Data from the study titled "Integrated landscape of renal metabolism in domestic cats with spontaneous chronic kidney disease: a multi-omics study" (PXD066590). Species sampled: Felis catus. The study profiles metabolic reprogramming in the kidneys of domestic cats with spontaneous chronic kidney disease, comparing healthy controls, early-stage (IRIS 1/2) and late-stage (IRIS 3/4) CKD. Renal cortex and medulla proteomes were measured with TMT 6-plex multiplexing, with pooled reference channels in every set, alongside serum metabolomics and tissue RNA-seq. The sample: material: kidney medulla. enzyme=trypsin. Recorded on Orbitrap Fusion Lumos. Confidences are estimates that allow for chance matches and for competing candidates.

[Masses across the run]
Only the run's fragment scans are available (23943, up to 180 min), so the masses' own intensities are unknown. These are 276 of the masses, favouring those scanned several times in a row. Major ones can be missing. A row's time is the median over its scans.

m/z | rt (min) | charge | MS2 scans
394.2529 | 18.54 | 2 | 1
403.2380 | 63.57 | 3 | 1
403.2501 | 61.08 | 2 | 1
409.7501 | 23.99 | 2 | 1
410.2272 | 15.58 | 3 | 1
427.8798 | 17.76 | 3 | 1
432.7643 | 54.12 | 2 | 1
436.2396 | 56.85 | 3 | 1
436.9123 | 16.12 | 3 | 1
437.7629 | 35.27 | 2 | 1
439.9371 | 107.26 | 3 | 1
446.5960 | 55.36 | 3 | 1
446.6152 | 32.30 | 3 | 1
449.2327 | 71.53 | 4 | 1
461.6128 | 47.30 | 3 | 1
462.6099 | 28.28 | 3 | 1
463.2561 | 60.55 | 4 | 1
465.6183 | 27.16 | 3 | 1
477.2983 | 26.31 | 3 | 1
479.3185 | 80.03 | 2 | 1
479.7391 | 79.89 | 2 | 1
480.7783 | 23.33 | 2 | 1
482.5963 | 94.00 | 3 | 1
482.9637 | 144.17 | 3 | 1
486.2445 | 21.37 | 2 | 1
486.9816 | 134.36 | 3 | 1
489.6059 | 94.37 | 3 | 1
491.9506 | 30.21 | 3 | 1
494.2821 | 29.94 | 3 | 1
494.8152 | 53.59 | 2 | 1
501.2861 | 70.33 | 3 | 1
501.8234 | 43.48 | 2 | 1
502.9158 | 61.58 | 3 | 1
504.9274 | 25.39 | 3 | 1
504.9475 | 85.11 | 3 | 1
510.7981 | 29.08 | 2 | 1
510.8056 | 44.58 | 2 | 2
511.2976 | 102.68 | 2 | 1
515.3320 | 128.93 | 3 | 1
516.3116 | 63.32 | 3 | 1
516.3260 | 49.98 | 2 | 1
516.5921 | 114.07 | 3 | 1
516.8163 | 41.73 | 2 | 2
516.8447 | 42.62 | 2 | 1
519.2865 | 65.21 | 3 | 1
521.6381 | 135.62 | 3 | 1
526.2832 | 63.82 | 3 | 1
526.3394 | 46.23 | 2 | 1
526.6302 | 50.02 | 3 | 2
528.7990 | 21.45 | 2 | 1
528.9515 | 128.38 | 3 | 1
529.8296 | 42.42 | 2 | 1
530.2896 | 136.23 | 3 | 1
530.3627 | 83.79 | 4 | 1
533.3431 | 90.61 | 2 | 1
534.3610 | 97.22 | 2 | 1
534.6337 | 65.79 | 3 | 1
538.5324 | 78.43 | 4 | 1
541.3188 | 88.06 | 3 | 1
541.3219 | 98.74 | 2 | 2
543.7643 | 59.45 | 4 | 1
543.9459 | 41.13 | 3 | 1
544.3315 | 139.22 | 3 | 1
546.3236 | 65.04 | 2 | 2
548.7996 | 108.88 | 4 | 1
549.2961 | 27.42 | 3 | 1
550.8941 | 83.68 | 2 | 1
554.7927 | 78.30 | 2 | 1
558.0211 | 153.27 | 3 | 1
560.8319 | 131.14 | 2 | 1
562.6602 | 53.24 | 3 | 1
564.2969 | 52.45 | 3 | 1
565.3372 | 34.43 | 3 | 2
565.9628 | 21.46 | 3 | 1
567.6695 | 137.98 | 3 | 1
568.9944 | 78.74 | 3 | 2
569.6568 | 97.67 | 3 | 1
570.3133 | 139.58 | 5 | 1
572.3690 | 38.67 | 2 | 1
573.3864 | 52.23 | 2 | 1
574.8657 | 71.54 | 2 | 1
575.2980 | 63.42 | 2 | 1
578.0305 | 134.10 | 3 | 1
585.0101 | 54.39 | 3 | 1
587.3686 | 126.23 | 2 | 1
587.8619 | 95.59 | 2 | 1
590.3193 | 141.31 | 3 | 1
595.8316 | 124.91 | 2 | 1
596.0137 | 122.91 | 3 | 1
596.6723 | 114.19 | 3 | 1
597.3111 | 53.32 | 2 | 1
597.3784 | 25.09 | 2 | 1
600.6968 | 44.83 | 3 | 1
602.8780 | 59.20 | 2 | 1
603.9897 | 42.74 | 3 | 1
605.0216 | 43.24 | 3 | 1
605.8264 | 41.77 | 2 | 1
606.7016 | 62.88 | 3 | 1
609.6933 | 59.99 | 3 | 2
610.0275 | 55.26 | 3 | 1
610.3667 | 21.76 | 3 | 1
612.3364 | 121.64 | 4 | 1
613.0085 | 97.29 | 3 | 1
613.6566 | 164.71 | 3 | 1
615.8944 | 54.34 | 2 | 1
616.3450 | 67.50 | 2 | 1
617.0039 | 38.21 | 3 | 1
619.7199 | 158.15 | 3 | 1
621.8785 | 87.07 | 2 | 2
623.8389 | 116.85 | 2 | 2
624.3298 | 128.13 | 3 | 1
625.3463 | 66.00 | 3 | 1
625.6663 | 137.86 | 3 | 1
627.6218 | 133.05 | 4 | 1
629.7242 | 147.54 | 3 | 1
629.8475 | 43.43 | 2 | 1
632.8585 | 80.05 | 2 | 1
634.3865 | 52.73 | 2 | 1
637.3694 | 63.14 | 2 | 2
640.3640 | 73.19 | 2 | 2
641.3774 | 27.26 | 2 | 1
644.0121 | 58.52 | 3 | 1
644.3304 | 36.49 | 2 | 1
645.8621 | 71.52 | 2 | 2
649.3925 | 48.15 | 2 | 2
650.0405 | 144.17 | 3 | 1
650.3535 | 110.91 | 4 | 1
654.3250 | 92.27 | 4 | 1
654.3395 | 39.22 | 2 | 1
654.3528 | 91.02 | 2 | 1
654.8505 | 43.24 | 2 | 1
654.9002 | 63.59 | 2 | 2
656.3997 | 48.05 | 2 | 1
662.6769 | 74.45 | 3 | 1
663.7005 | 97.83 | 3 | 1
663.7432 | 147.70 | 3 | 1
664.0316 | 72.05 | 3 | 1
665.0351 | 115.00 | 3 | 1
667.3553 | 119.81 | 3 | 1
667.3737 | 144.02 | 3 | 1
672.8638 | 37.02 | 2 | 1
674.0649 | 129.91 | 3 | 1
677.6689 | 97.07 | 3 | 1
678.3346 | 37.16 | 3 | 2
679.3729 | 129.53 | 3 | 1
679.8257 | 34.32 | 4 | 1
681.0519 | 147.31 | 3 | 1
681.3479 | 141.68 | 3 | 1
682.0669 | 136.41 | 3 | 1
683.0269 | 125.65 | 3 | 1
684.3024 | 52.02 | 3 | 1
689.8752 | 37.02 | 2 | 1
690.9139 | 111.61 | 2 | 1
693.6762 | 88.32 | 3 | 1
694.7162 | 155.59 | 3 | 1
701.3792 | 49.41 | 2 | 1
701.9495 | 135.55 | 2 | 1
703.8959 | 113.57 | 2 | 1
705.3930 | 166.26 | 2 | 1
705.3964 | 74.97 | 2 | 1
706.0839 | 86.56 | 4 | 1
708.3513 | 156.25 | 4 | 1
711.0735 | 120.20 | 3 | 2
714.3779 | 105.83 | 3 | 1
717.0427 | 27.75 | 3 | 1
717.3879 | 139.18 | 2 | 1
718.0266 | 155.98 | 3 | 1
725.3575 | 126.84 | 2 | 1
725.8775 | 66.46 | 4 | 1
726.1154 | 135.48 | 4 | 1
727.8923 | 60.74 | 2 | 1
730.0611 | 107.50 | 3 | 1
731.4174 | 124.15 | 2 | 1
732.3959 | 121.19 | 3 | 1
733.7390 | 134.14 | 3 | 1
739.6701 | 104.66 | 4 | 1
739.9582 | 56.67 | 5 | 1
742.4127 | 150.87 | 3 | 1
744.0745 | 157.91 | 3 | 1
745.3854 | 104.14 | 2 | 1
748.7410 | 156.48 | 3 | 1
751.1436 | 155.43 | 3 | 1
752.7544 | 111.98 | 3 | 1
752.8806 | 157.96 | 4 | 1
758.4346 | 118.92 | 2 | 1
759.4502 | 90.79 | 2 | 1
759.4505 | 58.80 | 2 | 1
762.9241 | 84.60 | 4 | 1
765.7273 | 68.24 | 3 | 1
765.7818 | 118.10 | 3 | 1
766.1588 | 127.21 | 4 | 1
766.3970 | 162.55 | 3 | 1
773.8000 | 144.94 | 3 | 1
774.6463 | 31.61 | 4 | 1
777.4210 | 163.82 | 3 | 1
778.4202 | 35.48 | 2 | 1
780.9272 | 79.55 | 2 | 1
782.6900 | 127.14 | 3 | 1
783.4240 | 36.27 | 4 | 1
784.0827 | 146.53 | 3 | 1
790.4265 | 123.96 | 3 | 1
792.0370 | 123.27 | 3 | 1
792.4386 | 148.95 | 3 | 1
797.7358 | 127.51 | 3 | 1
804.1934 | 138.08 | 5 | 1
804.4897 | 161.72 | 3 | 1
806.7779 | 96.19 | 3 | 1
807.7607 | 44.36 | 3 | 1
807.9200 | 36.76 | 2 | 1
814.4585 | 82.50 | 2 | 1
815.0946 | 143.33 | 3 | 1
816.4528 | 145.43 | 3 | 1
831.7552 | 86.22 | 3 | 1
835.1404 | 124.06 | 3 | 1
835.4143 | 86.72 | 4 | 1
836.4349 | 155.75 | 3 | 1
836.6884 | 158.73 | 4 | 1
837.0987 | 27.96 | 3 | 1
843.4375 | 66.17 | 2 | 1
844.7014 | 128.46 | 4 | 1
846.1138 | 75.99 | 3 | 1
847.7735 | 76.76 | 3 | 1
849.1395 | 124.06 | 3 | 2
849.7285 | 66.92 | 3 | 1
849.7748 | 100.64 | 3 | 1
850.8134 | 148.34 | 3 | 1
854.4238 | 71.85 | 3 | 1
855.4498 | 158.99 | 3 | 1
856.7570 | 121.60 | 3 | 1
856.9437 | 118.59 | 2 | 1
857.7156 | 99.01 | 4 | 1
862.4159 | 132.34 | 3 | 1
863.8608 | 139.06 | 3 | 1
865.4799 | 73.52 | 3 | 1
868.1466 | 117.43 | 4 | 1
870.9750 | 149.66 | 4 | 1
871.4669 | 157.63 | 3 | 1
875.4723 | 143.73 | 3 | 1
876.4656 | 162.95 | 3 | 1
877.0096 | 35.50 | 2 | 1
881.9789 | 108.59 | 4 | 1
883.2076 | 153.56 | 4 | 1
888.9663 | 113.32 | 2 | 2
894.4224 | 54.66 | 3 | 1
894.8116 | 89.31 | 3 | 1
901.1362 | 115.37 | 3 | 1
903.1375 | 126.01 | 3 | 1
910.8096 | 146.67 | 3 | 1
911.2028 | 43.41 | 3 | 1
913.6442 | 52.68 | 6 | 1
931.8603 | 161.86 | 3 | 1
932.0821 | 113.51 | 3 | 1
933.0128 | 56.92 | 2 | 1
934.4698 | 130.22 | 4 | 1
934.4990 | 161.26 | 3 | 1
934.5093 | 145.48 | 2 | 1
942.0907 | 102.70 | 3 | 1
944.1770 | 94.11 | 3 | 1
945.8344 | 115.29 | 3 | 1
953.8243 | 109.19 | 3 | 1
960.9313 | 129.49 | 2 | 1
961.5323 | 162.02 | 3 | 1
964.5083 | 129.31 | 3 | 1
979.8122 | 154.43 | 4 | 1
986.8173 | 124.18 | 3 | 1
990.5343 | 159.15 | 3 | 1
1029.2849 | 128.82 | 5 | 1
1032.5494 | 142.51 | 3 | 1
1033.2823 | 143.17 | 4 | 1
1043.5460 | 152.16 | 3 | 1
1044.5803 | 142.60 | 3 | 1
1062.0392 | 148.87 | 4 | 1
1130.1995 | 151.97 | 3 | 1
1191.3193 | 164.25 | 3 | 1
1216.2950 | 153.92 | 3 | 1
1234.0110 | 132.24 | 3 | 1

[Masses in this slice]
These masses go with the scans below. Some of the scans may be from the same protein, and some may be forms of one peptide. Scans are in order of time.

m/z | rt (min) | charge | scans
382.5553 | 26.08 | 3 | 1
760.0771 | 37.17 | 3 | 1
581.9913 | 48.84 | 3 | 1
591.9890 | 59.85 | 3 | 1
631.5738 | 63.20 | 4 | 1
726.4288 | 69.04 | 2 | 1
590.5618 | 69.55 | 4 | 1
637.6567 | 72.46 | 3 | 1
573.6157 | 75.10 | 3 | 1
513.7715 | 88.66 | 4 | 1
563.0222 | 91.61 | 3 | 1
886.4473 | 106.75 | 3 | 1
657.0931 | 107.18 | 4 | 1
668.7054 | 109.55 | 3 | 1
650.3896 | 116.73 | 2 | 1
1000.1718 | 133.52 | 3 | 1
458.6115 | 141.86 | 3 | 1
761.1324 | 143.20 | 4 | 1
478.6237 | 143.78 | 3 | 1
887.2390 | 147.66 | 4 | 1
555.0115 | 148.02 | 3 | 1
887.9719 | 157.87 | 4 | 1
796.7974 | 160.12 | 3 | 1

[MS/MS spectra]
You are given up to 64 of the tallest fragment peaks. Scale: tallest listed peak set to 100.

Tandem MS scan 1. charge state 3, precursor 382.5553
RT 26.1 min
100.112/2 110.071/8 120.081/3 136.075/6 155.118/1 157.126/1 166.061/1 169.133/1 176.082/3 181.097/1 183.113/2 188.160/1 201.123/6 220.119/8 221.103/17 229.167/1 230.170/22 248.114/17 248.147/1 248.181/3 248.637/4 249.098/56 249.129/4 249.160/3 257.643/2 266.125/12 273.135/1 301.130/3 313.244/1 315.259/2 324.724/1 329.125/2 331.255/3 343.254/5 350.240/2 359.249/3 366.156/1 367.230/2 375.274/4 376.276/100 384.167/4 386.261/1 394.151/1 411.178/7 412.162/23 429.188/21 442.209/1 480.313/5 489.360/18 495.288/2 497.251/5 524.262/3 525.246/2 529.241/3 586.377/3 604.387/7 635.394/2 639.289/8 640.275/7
Putative peptide: QHYIDLK(+229.16)
Confidence: 0.99
Source protein: Nucleoside diphosphate kinase (NME2, A0ABI7Y4P9)
Marked peaks: y1 = 376.28, b2-17 = 249.10, b3-17 = 412.16, whole tag = 230.17, b3 = 429.19, y2 = 489.36, b2-18 = 248.11, b2 = 266.13, H immonium = 110.07, b5-18 = 639.29, b3-18 = 411.18, y3 = 604.39, b5-17 = 640.28, Y immonium = 136.08, int(HY) = 301.13, y3-18 = 586.38, b4-18 = 524.26, y1-17 = 359.25, int(HYID) = 529.24, b4-17 = 525.25, int(HY-28) = 273.14

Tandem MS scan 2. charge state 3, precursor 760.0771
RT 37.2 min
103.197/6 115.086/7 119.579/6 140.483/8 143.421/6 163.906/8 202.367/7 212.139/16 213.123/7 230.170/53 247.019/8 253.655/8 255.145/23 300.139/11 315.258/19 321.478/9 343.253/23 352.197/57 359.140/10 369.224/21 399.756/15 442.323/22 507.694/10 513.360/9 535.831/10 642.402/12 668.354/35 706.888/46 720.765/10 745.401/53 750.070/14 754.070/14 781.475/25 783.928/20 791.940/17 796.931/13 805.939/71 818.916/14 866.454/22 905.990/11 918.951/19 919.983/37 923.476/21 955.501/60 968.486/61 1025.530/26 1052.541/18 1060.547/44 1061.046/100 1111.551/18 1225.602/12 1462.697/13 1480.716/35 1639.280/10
Putative peptide: (+229.16)-IVAERPGTNSTGPTPMAPPR
Confidence: 0.99
Source protein: Tripartite motif containing 28 (TRIM28, A0ABI8AP92)
Marked peaks: b14^2 = 805.94, y19^2 = 968.49, b17^2 = 955.50, y3-17 = 352.20, whole tag = 230.17, b12^2 = 706.89, b16^2 = 919.98, y6 = 668.35, y15 = 1480.72, b5-17 = 781.48, b1 = 343.25, y2-17 = 255.15, b2 = 442.32, y8 = 866.45, y3 = 369.22, y9 = 923.48, a1 = 315.26, y18^2 = 918.95, y11 = 1111.55, b5^2 = 399.76, precursor-18^3 = 754.07, y16^2 = 818.92, y15-18 = 1462.70, b14-18^2 = 796.93, b4 = 642.40, y12 = 1225.60, int(PMA) = 300.14, b3 = 513.36

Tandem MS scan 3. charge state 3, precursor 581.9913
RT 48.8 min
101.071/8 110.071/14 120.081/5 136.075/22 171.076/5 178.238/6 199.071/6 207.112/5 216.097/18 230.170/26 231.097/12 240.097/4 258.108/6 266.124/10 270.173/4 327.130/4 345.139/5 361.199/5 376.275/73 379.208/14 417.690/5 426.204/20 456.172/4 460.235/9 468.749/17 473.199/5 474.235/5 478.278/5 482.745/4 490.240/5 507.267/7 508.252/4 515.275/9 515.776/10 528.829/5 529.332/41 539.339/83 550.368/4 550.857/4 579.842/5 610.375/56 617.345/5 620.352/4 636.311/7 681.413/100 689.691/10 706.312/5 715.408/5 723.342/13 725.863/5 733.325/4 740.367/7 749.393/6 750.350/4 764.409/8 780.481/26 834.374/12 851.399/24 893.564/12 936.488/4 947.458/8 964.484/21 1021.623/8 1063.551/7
Putative peptide: TNEQIHQLVAAYK(+229.16)
Confidence: 0.99
Source protein: Annexin (ANXA6, A0ABI7Y8N5)
Marked peaks: y4 = 681.41, y2 = 539.34, y1 = 376.28, y3 = 610.38, y5 = 780.48, whole tag = 230.17, b7 = 851.40, Y immonium = 136.08, b8 = 964.48, b7^2 = 426.20, b2 = 216.10, H immonium = 110.07, int(QIH) = 379.21, b6 = 723.34, b7-17 = 834.37, y6 = 893.56, int(HQ) = 266.12, b8-17 = 947.46, Q immonium = 101.07, y7 = 1021.62, b9 = 1063.55, int(QIHQ) = 507.27, b2-17 = 199.07, int(EQ) = 258.11, b4 = 473.20, b3 = 345.14, b8-17^2 = 474.24, int(HQLV) = 478.28, b6-17 = 706.31, b7-17^2 = 417.69, y8^2 = 579.84, y2^2 = 270.17, a8 = 936.49, int(EQIH) = 508.25, b4-17 = 456.17, int(EQ-18) = 240.10, b3-18 = 327.13, b8^2 = 482.75

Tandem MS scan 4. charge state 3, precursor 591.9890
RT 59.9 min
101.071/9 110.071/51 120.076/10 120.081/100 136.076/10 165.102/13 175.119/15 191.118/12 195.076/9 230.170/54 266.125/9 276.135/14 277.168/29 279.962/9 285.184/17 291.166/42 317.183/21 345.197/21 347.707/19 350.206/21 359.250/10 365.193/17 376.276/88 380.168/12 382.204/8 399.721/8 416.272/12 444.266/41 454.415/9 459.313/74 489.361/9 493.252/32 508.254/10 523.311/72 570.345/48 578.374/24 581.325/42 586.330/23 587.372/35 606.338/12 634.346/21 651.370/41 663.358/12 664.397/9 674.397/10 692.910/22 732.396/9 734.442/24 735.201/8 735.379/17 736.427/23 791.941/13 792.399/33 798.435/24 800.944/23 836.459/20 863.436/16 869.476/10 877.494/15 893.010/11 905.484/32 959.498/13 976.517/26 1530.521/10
Putative peptide: LNHQLEGLAFQM(+15.99)K(+229.16)
Confidence: 0.99
Source protein: Apolipoprotein A-IV (APOA4, M3W955)
Marked peaks: F immonium = 120.08, y1 = 376.28, y2-64 = 459.31, y2 = 523.31, whole tag = 230.17, H immonium = 110.07, y3 = 651.37, y3-64 = 587.37, b7 = 792.40, b8 = 905.48, b4 = 493.25, b9 = 976.52, y4-64 = 734.44, y4 = 798.44, y3-17 = 634.35, b3 = 365.19, b6 = 735.38, a8 = 877.49, int(FQ) = 276.14, b9-17 = 959.50, int(NHQ) = 380.17, b5 = 606.34, y1-17 = 359.25, y5 = 869.48, int(HQLE) = 508.25, int(HQ) = 266.13, Q immonium = 101.07, y4^2 = 399.72

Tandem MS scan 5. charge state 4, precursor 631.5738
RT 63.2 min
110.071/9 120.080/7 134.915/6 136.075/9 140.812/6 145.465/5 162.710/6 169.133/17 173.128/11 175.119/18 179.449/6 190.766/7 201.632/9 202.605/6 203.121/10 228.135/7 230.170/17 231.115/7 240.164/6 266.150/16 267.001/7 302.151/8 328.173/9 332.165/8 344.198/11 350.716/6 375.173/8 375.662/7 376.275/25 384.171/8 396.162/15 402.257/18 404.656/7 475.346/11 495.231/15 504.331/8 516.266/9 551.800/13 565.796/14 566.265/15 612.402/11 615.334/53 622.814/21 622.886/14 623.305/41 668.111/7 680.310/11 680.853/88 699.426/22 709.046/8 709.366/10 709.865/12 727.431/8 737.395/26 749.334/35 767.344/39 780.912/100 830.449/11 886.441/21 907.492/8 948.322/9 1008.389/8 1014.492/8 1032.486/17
Putative peptide: NGSHVANSPVSIMVVQSEIGDARR
Confidence: 0.99
Source protein: Calponin-homology (CH) domain-containing protein (FLNB, A0ABI7YC43)
Marked peaks: y14^2 = 780.91, y12^2 = 680.85, y11^2 = 615.33, b8 = 767.34, b8-18 = 749.33, y13^2 = 737.40, y8-17 = 886.44, y1 = 175.12, y3 = 402.26, b11-18 = 1032.49, b6 = 566.27, b4 = 396.16, b5 = 495.23, y10^2 = 565.80, y15^2 = 830.45, b7 = 680.31, y6^2 = 344.20, int(MV-28) = 203.12, H immonium = 110.07, y9^2 = 516.27, y3^2 = 201.63, b8^2 = 384.17, int(SIM) = 332.17, b8-18^2 = 375.17, y9-17 = 1014.49, int(VQ) = 228.14, b8-17^2 = 375.66, int(MV) = 231.12

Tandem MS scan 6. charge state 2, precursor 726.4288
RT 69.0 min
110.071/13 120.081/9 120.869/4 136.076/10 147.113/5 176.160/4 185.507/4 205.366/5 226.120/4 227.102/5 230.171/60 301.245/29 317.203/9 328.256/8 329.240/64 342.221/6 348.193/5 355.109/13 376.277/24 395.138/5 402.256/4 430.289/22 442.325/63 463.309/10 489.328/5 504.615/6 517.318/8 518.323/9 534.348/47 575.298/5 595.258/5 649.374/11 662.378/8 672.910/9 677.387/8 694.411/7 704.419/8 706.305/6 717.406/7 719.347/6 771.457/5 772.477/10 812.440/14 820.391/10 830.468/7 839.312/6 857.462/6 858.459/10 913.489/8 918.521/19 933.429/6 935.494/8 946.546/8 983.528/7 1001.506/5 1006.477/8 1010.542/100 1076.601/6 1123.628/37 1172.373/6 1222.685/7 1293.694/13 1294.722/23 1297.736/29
Putative peptide: (+229.16)-VLPTYDASK(+229.16)
Confidence: 0.99
Source protein: Calponin-homology (CH) domain-containing protein (FLNB, A0ABI7YC43)
Marked peaks: y7 = 1010.54, b1 = 329.24, b2 = 442.33, whole tag = 230.17, y3 = 534.35, y8 = 1123.63, a1 = 301.25, y1 = 376.28, b6 = 918.52, y5 = 812.44, y4 = 649.37, Y immonium = 136.08, y2 = 463.31, y6 = 913.49, y3-17 = 517.32

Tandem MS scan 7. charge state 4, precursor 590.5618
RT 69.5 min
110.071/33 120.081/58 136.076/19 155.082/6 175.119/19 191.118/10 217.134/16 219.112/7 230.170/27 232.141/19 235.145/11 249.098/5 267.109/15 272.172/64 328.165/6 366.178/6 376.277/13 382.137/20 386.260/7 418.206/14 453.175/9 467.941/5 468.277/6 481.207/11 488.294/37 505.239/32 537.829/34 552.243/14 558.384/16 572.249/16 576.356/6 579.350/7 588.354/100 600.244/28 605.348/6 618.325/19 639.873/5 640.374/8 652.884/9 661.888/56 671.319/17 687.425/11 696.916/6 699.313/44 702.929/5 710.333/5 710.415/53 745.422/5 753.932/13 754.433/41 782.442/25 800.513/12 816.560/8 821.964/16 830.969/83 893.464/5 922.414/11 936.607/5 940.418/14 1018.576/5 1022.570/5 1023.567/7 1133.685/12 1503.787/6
Putative peptide: FADEHVPGSPFTVK(+229.16)ISGEGR
Confidence: 0.99
Source protein: Calponin-homology (CH) domain-containing protein (FLNB, A0ABI7YC43)
Marked peaks: y9^2 = 588.35, y14^2 = 830.97, F immonium = 120.08, y10^2 = 661.89, y11^2 = 710.42, b6 = 699.31, y7^2 = 488.29, y8^2 = 537.83, H immonium = 110.07, y5 = 505.24, b5 = 600.24, whole tag = 230.17, y13^2 = 782.44, int(DEH) = 382.14, y1 = 175.12, y6 = 618.33, y2 = 232.14, a6 = 671.32, y14-18^2 = 821.96, int(TVK(+229.16)) = 558.38, a5 = 572.25, int(EH) = 267.11, y4 = 418.21, b9 = 940.42, y12^2 = 753.93, int(DEHV) = 481.21, b9-18 = 922.41, a2 = 191.12, y10-18^2 = 652.88, int(ADEH) = 453.18, y9-18^2 = 579.35, b2 = 219.11, int(EHV) = 366.18, int(PG) = 155.08, y12-17^2 = 745.42, int(EH-18) = 249.10

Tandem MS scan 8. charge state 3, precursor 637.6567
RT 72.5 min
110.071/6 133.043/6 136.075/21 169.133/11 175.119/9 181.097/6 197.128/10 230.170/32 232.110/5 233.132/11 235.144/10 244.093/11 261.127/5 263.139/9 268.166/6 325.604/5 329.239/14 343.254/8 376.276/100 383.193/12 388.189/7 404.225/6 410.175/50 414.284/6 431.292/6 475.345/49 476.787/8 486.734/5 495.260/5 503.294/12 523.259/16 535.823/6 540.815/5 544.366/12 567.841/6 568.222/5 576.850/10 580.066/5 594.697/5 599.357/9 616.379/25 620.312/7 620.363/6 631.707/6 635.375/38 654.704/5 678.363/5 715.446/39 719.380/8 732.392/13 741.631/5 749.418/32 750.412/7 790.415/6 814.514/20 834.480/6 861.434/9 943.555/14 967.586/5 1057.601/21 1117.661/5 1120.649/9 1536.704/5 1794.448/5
Putative peptide: YVM(+15.99)LPVADQENC(+57.02)VK(+229.16)
Confidence: 0.99
Source protein: Haptoglobin (E3UTY9)
Marked peaks: y1 = 376.28, b3 = 410.18, y2 = 475.35, y3 = 635.38, y4 = 749.42, whole tag = 230.17, Y immonium = 136.08, b4 = 523.26, y4-17 = 732.39, int(PVAD) = 383.19, int(DQ) = 244.09, int(PV-28) = 169.13, int(M(+15.99)L-28) = 233.13, int(PV) = 197.13, a2 = 235.14, b2 = 263.14, y5-17 = 861.43, b6 = 719.38, b5 = 620.31, C(cam) immonium = 133.04, b7 = 790.42, int(PVA) = 268.17, int(M(+15.99)L) = 261.13

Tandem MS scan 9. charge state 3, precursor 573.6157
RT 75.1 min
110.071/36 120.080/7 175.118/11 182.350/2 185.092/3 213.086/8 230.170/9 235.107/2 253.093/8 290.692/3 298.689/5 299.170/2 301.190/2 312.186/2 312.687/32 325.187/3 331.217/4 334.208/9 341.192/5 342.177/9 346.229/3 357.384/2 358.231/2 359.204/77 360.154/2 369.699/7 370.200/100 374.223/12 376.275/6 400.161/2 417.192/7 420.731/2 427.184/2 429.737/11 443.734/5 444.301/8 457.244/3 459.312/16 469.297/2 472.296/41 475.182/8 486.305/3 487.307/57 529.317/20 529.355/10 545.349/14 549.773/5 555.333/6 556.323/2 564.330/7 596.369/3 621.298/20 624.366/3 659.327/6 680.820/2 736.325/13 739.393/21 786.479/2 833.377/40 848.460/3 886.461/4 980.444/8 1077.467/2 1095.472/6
Putative peptide: (+229.16)-GSIHDFPDFDPSR
Confidence: 0.99
Source protein: Annexin (ANXA6, A0ABI7Y8N5)
Marked peaks: b5^2 = 370.20, y3 = 359.20, b3 = 487.31, y7 = 833.38, H immonium = 110.07, b4^2 = 312.69, b5 = 739.39, y5 = 621.30, a3 = 459.31, y6 = 736.33, b2 = 374.22, y1 = 175.12, whole tag = 230.17, y3-17 = 342.18, int(DFPD) = 475.18, int(PD) = 213.09, y8 = 980.44, int(HD) = 253.09, y7^2 = 417.19, F immonium = 120.08, y9 = 1095.47, b6^2 = 443.73, b8^2 = 549.77, y3-18 = 341.19, b6 = 886.46, int(PS) = 185.09, a2 = 346.23, b4 = 624.37, a4 = 596.37, b10^2 = 680.82, y9-18 = 1077.47, int(HDF) = 400.16, b3-18 = 469.30, y6-17^2 = 360.15

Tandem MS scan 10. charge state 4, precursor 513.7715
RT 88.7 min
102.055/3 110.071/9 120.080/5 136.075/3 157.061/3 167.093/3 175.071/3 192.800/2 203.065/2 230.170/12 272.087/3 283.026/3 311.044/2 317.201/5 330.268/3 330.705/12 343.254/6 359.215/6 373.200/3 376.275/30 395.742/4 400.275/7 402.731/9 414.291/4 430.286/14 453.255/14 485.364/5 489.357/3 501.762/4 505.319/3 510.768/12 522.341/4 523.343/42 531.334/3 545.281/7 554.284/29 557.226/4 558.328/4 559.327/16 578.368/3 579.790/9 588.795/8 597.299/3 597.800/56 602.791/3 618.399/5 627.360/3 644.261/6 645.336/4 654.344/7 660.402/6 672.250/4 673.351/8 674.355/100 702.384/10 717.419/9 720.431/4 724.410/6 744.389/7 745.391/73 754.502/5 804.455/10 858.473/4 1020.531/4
Putative peptide: (+229.16)-SLEDALSSDTSGHFK(+229.16)
Confidence: 0.99
Source protein: Annexin (ANXA6, A0ABI7Y8N5)
Marked peaks: b4 = 674.36, b5 = 745.39, y9^2 = 597.80, y2 = 523.34, y1 = 376.28, y8^2 = 554.28, b3 = 559.33, y6^2 = 453.26, b2 = 430.29, whole tag = 230.17, y7^2 = 510.77, y3^2 = 330.71, y5 = 804.46, y4 = 717.42, H immonium = 110.07, y5^2 = 402.73, y9-18^2 = 588.80, y10^2 = 654.34, y8-18^2 = 545.28, y3 = 660.40, y4^2 = 359.22, b1 = 317.20, F immonium = 120.08, y7 = 1020.53, y7-18^2 = 501.76, y10-18^2 = 645.34, b6 = 858.47, E immonium = 102.06, a3 = 531.33, int(SS-18) = 157.06, int(SS) = 175.07, int(SD) = 203.07

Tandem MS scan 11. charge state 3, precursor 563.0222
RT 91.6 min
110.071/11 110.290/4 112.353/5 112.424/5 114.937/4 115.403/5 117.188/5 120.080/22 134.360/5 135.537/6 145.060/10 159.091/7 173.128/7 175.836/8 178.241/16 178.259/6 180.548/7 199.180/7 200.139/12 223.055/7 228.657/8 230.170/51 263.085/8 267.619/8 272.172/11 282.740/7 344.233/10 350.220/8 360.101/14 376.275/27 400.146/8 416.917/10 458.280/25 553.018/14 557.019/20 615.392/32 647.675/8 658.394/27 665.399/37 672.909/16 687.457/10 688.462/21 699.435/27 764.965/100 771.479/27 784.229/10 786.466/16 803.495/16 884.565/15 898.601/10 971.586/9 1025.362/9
Putative peptide: (+229.16)-LDVTILSPSRK(+229.16)
Confidence: 0.99
Source protein: Calponin-homology (CH) domain-containing protein (FLNB, A0ABI7YC43)
Marked peaks: whole tag = 230.17, y9^2 = 615.39, b4 = 658.39, y4-17 = 699.44, y1 = 376.28, b5 = 771.48, b2 = 458.28, precursor-18^3 = 557.02, y10^2 = 672.91, y5 = 803.50, y5-17 = 786.47, b6 = 884.57, b7 = 971.59, y4-17^2 = 350.22

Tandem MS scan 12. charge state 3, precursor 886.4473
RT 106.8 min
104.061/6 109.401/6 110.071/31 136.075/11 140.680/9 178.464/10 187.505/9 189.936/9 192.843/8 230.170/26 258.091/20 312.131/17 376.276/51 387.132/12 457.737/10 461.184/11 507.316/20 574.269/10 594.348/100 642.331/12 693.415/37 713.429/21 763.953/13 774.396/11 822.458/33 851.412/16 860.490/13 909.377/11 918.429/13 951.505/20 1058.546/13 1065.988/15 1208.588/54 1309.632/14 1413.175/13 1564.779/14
Putative peptide: AGSNMLLIGVHGPTTPC(+57.02)EEVSMK(+229.16)
Confidence: 0.99
Source protein: Calponin-homology (CH) domain-containing protein (FLNB, A0ABI7YC43)
Marked peaks: y3 = 594.35, y8 = 1208.59, y1 = 376.28, y4 = 693.42, y5 = 822.46, H immonium = 110.07, whole tag = 230.17, y2 = 507.32, int(PC(+57.02)) = 258.09, y6 = 951.51, b4-18 = 312.13, y13^2 = 851.41, y9 = 1309.63, int(PC(+57.02)E) = 387.13, b5 = 461.18, b6 = 574.27

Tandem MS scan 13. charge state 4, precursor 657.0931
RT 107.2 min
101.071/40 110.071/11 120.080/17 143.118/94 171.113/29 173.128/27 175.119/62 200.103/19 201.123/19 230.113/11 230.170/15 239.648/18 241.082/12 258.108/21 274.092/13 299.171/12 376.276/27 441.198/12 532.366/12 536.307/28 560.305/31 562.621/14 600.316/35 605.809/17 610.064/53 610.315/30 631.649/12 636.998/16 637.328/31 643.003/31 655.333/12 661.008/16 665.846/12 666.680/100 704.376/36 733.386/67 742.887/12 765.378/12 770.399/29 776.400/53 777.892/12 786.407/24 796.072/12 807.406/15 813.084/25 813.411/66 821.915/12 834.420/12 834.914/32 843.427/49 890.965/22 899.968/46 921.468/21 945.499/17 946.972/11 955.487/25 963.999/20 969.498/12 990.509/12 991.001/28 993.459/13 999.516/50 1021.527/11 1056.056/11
Putative peptide: GLQESLAQLNSHLDRQVEEFRR
Confidence: 0.99
Source protein: Apolipoprotein A-IV (APOA4, M3W955)
Marked peaks: y16^3 = 666.68, a2 = 143.12, y18^3 = 733.39, y1 = 175.12, y19^3 = 776.40, y16^2 = 999.52, y13^2 = 843.43, y14^2 = 899.97, Q immonium = 101.07, y17^3 = 704.38, y14^3 = 600.32, y13-17^2 = 834.91, y15^3 = 643.00, y8^2 = 560.31, b6-18 = 610.32, b2 = 171.11, y16-17^2 = 991.00, int(SL-28) = 173.13, y15-17^2 = 955.49, y12^2 = 786.41, y14-18^2 = 890.97, int(QE) = 258.11, y15^2 = 964.00, int(AQ) = 200.10, int(SL) = 201.12, y3^2 = 239.65, F immonium = 120.08, b17^2 = 945.50, y13^3 = 562.62, y16-18^2 = 990.51, y11^2 = 742.89, y13-18^2 = 834.42, y10-17^2 = 665.85, y12-17^2 = 777.89, b3 = 299.17, int(QE-28) = 230.11, y17^2 = 1056.06, H immonium = 110.07

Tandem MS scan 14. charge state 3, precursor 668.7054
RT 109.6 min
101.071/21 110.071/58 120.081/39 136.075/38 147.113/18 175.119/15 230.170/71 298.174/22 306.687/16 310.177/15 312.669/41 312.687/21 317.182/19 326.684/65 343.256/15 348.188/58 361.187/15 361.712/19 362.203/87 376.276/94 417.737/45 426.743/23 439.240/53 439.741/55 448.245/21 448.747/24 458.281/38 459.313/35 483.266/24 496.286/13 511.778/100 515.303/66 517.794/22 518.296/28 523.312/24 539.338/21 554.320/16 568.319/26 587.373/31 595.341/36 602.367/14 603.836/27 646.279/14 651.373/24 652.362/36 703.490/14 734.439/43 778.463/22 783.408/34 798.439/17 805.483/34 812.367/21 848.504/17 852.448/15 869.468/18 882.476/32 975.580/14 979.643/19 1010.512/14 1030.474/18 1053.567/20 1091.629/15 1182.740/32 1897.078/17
Relative to scan 4, the neutral mass is about 230.15 Da heavier. The peaks in common include that scan's y1, y2, y3, y4 and y5. Shifted by that mass: that scan's b3 to 595.34.
Putative peptide: (+229.16)-LN(+0.98)HQLEGLAFQM(+15.99)K(+229.16)
Confidence: 0.99
Source protein: Apolipoprotein A-IV (APOA4, M3W955)
Marked peaks: b7^2 = 511.78, y1 = 376.28, b4^2 = 362.20, whole tag = 230.17, H immonium = 110.07, y4-64 = 734.44, F immonium = 120.08, b2 = 458.28, b3 = 595.34, y2-64 = 459.31, y5-64 = 805.48, y3-64 = 587.37, b9^2 = 603.84, b8^2 = 568.32, b6^2 = 483.27, y3 = 651.37, y2 = 523.31, b3^2 = 298.17, Q immonium = 101.07, y5 = 869.47, y4 = 798.44, b1 = 343.26, y5-17 = 852.45, y7-64 = 975.58

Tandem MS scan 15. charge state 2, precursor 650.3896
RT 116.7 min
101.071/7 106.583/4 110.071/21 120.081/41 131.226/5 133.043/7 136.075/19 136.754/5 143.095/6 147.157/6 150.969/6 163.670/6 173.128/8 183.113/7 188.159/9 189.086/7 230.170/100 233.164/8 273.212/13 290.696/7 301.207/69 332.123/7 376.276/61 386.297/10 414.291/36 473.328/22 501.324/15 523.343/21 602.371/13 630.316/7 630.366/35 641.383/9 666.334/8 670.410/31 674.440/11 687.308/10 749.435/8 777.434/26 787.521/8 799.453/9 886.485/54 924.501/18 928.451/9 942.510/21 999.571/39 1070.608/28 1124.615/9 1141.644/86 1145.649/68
Putative peptide: (+229.16)-AISEFFK(+229.16)
Confidence: 0.99
Source protein: Calponin-homology (CH) domain-containing protein (FLNB, A0ABI7YC43)
Marked peaks: whole tag = 230.17, b1 = 301.21, y1 = 376.28, y5 = 886.49, F immonium = 120.08, y6 = 999.57, b2 = 414.29, b4 = 630.37, y3 = 670.41, b5 = 777.43, a3 = 473.33, y2 = 523.34, b6 = 924.50, b3 = 501.32, a1 = 273.21, a4 = 602.37, a2 = 386.30, precursor-18^2 = 641.38, y4 = 799.45, a5 = 749.44

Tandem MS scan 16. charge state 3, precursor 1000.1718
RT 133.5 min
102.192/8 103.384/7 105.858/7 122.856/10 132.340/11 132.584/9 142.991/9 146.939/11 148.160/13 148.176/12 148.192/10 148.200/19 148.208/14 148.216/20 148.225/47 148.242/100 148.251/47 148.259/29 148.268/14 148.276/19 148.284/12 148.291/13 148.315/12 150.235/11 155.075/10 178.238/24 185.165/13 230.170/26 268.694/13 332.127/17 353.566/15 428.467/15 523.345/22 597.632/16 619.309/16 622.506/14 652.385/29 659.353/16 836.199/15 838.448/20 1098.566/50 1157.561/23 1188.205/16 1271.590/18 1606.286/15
Putative peptide: MEAVLRENVDNLQSSLTPYADEFK(+229.16)
Confidence: 0.90
Source protein: Apolipoprotein A-IV (APOA4, M3W955)
Marked peaks: y7 = 1098.57, y3 = 652.39, whole tag = 230.17, b10 = 1157.56, y2 = 523.35, y5 = 838.45, b3 = 332.13

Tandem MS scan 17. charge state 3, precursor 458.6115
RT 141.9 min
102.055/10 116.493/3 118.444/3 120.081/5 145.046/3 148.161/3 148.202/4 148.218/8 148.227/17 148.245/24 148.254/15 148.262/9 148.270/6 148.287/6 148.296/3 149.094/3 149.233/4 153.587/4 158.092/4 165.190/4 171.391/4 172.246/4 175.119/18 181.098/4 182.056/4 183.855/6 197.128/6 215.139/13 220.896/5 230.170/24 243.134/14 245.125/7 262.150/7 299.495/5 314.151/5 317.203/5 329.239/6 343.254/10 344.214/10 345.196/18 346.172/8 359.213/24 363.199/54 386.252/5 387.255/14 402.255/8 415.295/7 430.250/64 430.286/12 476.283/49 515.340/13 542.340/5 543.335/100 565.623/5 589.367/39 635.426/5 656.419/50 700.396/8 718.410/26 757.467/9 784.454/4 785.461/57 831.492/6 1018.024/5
Putative peptide: (+229.16)-EAILELITSR
Confidence: 0.99
Source protein: Annexin (ANXA6, A0ABI7Y8N5)
Marked peaks: b3 = 543.34, b2 = 430.25, b5 = 785.46, y3 = 363.20, b4 = 656.42, y4 = 476.28, y5 = 589.37, y6 = 718.41, b1 = 359.21, whole tag = 230.17, y1 = 175.12, int(LE) = 243.13, a3 = 515.34, int(IT) = 215.14, E immonium = 102.06, a5 = 757.47, y3-17 = 346.17, a2 = 402.26, y6-18 = 700.40, y2 = 262.15, y2-17 = 245.13, y7 = 831.49, int(IT-18) = 197.13, y1-17 = 158.09

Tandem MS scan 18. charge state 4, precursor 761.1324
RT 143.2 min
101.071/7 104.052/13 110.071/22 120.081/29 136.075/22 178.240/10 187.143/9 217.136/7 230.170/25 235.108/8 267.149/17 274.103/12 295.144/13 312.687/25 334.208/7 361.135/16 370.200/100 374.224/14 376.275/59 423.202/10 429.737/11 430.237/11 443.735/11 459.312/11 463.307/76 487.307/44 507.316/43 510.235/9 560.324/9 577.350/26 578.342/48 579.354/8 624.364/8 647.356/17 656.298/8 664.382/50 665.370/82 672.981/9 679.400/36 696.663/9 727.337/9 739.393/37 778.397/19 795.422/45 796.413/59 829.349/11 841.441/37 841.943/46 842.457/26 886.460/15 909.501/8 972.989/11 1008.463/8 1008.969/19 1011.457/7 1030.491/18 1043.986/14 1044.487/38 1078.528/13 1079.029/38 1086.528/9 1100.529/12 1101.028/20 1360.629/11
Compared with scan 9, this peptide measures about 1322.68 Da heavier. The peaks in common include scan 9's b2, b3, b4, b4^2, b5, b5^2, b6 and b6^2. Moved by the same mass, divided by the ion's charge: that scan's y7^2 to 1078.53 (y17^2 here).
Putative peptide: (+229.16)-GSIHDFPDFDPSRDAEALYTAMK(+229.16)
Confidence: 0.99
Source protein: Annexin (ANXA6, A0ABI7Y8N5)
Marked peaks: b5^2 = 370.20, y1 = 376.28, y13^2 isotope = 841.94, b3 = 487.31, y2 = 507.32, b5 = 739.39, y13^2 = 841.44, y4 = 679.40, F immonium = 120.08, y5 = 842.46, b4^2 = 312.69, whole tag = 230.17, H immonium = 110.07, Y immonium = 136.08, b18^2 isotope = 1101.03, b6 = 886.46, b2 = 374.22, b17^2 = 1043.99, y17^2 = 1078.53, M immonium = 104.05, b18^2 = 1100.53, b10 = 1360.63, a3 = 459.31, b6^2 = 443.74, int(PSRDAE) = 656.30, b4 = 624.36, b16^2 = 1008.46

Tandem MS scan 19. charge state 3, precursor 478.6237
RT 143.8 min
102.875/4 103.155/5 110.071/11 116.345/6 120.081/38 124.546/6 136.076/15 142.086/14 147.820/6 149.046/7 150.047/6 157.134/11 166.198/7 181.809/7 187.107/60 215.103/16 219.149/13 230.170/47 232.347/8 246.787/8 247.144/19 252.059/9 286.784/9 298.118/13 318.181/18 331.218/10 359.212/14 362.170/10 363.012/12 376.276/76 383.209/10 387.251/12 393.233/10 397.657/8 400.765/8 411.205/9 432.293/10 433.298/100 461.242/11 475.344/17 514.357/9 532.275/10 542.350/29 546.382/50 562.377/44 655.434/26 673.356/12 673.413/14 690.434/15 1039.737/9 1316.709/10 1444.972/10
Putative peptide: DVFVAIVQSVK(+229.16)
Confidence: 0.99
Source protein: Annexin (ANXA6, A0ABI7Y8N5)
Marked peaks: y1 = 376.28, a2 = 187.11, whole tag = 230.17, y3 = 562.38, F immonium = 120.08, int(FVA) = 318.18, y2 = 475.34, b2 = 215.10, y4 = 690.43, y4-17 = 673.41, b4 = 461.24, b3 = 362.17, b5 = 532.28

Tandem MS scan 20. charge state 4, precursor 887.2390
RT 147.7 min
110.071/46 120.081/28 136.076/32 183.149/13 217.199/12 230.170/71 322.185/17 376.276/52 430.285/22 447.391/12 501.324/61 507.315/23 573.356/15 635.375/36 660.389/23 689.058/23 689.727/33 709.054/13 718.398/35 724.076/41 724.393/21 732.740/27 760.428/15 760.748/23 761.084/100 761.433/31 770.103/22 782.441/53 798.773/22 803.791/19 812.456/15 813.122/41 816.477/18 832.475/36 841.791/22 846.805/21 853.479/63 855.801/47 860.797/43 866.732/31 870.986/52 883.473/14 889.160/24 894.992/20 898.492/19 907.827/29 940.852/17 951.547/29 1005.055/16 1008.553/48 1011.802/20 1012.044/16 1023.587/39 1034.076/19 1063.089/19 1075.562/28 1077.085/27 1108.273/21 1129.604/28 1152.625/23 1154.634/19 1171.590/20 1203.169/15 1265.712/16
Putative peptide: (+229.16)-SLAPYAQDVQEK(+229.16)LNHQLEGLAFQMK(+229.16)
Confidence: 0.99
Source protein: Apolipoprotein A-IV (APOA4, M3W955)
Marked peaks: b16^3 = 761.08, whole tag = 230.17, y5 = 853.48, b3 = 501.32, y4 = 782.44, y1 = 376.28, b14^2 = 1008.55, H immonium = 110.07, b19^3 = 860.80, y7 = 1023.59, b6 = 832.48, y3 = 635.38, b15^3 = 718.40, Y immonium = 136.08, b5 = 761.43, b13^2 = 951.55, F immonium = 120.08, b8 = 1075.56, b15^2 = 1077.09, y2 = 507.32, y8 = 1152.63, b17^3 = 798.77, b2 = 430.29, b18^3 = 841.79, b12^2 = 894.99, b20^3 = 898.49, y9 = 1265.71

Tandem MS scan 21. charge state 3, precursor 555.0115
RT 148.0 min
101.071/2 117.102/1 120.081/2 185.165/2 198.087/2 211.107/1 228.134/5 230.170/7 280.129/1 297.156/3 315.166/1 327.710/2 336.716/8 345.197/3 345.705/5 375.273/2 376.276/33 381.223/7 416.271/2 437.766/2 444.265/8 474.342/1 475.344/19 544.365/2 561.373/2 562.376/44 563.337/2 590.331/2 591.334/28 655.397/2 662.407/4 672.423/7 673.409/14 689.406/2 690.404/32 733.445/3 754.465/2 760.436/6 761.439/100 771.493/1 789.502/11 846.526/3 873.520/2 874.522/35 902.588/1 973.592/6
Against scan 19, the neutral mass is about 229.16 Da heavier. The peaks in common include scan 19's y1, y2 and y3. Shifted by that mass: that scan's b2 to 444.27, b3 to 591.33, b4 to 690.40, b5 to 761.44.
Putative peptide: (+229.16)-DVFVAIVQSVK(+229.16)
Confidence: 0.99
Source protein: Annexin (ANXA6, A0ABI7Y8N5)
Marked peaks: b5 = 761.44, y3 = 562.38, b6 = 874.52, y1 = 376.28, b4 = 690.40, b3 = 591.33, y2 = 475.34, y4-17 = 673.41, y5 = 789.50, y4-18^2 = 336.72, b2 = 444.27, whole tag = 230.17, y4-18 = 672.42, b7 = 973.59, int(VQ) = 228.13, a4 = 662.41, a5 = 733.45, b1 = 345.20, int(VQS-18) = 297.16, a6 = 846.53, Q immonium = 101.07, F immonium = 120.08, a2 = 416.27, y3-18 = 544.37, a3 = 563.34, int(VQS) = 315.17, y5-18 = 771.49, y6 = 902.59

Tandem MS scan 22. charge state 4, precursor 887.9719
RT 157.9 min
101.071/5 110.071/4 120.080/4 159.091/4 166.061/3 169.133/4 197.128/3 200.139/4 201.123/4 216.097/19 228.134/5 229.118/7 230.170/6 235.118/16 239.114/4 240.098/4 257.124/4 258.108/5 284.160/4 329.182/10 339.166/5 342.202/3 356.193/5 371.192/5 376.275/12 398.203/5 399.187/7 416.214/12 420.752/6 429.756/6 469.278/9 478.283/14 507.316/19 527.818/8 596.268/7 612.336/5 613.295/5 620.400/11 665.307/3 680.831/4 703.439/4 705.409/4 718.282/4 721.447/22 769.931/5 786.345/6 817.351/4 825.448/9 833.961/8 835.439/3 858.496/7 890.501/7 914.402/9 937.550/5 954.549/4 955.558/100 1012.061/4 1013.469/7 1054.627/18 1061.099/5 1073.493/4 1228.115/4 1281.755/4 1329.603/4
Putative peptide: TNLSPVSDC(+57.02)VQQVVELLQEQNIVPHTIMK(+229.16)
Confidence: 0.99
Source protein: 3'-phosphoadenosine 5'-phosphosulfate synthase 2 (PAPSS2, A0ABI7WD07)
Marked peaks: y6 = 955.56, y4 = 721.45, b2 = 216.10, y2 = 507.32, y7 = 1054.63, int(PH) = 235.12, y6^2 = 478.28, b4 = 416.21, y1 = 376.28, y3 = 620.40, b3 = 329.18, y6-18^2 = 469.28, y12-17^2 = 825.45, y12^2 = 833.96, y7^2 = 527.82, y13^2 = 890.50, b4-17 = 399.19, int(VE) = 229.12, y5-18^2 = 420.75, whole tag = 230.17, y5^2 = 429.76, b6 = 612.34, int(VQQ) = 356.19, int(NL) = 228.13, int(LQE) = 371.19, y16^2 = 1061.10, y6-18 = 937.55, b4-18 = 398.20, Q immonium = 101.07, y11^2 = 769.93, int(QE) = 258.11, int(NL-28) = 200.14, int(QQ) = 257.12, int(QE-18) = 240.10, H immonium = 110.07, y4-18 = 703.44, y10^2 = 705.41, b12 = 1329.60, b10 = 1073.49, int(SPV) = 284.16, int(HT) = 239.11, int(LS) = 201.12, y9 = 1281.76, int(PV-28) = 169.13, int(PV) = 197.13, int(VEL) = 342.20

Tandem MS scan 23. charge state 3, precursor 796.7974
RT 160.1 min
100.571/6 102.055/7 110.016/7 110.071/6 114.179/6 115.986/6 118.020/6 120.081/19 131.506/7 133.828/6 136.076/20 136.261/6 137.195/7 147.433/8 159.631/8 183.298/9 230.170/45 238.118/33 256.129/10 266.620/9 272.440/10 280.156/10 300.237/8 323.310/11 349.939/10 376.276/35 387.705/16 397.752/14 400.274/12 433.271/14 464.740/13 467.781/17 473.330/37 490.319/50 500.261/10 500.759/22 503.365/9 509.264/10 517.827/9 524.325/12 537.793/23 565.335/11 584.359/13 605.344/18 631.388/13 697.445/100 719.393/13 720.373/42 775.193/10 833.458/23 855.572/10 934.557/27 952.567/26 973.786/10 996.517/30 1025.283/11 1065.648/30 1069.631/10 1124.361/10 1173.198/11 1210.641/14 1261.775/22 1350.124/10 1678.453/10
Putative peptide: (+229.16)-LPSGLPASLLTLYLDN(+0.98)NK(+229.16)
Confidence: 0.98
Source protein: Lumican (LUM, A0ABI7X631)
Marked peaks: b5 = 697.45, y2 = 490.32, whole tag = 230.17, y4 = 720.37, y1 = 376.28, int(PAS-18) = 238.12, b9 = 1065.65, y6 = 996.52, b8-18 = 934.56, b8 = 952.57, y5 = 833.46, b11-18 = 1261.78, Y immonium = 136.08, y3 = 605.34, y8 = 1210.64, b4 = 584.36, int(PAS) = 256.13

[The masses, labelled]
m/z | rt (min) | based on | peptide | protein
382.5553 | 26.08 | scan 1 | QHYIDLK(+229.16) | NME2
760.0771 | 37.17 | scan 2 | (+229.16)-IVAERPGTNSTGPTPMAPPR | TRIM28
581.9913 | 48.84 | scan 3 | TNEQIHQLVAAYK(+229.16) | ANXA6
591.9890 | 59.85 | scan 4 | LNHQLEGLAFQM(+15.99)K(+229.16) | APOA4
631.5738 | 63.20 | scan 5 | NGSHVANSPVSIMVVQSEIGDARR | FLNB
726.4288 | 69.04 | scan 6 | (+229.16)-VLPTYDASK(+229.16) | FLNB
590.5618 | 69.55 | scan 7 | FADEHVPGSPFTVK(+229.16)ISGEGR | FLNB
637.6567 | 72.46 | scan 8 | YVM(+15.99)LPVADQENC(+57.02)VK(+229.16) | Haptoglobin (E3UTY9)
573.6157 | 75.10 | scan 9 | (+229.16)-GSIHDFPDFDPSR | ANXA6
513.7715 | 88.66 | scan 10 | (+229.16)-SLEDALSSDTSGHFK(+229.16) | ANXA6
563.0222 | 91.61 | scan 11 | (+229.16)-LDVTILSPSRK(+229.16) | FLNB
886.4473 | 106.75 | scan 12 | AGSNMLLIGVHGPTTPC(+57.02)EEVSMK(+229.16) | FLNB
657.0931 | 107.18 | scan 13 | GLQESLAQLNSHLDRQVEEFRR | APOA4
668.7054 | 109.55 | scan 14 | (+229.16)-LN(+0.98)HQLEGLAFQM(+15.99)K(+229.16) | APOA4
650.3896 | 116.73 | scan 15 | (+229.16)-AISEFFK(+229.16) | FLNB
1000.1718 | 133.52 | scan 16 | MEAVLRENVDNLQSSLTPYADEFK(+229.16) | APOA4
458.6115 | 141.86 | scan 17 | (+229.16)-EAILELITSR | ANXA6
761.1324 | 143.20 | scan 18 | (+229.16)-GSIHDFPDFDPSRDAEALYTAMK(+229.16) | ANXA6
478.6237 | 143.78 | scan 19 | DVFVAIVQSVK(+229.16) | ANXA6
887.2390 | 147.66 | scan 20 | (+229.16)-SLAPYAQDVQEK(+229.16)LNHQLEGLAFQMK(+229.16) | APOA4
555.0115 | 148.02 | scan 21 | (+229.16)-DVFVAIVQSVK(+229.16) | ANXA6
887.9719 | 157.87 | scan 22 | TNLSPVSDC(+57.02)VQQVVELLQEQNIVPHTIMK(+229.16) | PAPSS2
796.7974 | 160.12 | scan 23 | (+229.16)-LPSGLPASLLTLYLDN(+0.98)NK(+229.16) | LUM

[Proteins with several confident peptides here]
- Scans 3, 9, 10, 17, 18, 19 and 21: 6 peptides of Annexin (ANXA6, A0ABI7Y8N5). These scans cover residues 79-101, 108-117, 190-202, 551-565 and 649-659 of its 734 residues.
- Scans 4, 13, 14, 16 and 20: 4 peptides of Apolipoprotein A-IV (APOA4, M3W955). These scans cover residues 164-187, 222-246 and 284-305 of its 382 residues.
- Scans 5, 6, 7, 11, 12 and 15: 6 peptides of Calponin-homology (CH) domain-containing protein (FLNB, A0ABI7YC43). These scans cover residues 977-987, 1478-1484, 1542-1550, 2012-2035, 2106-2125 and 2571-2593 of its 2633 residues.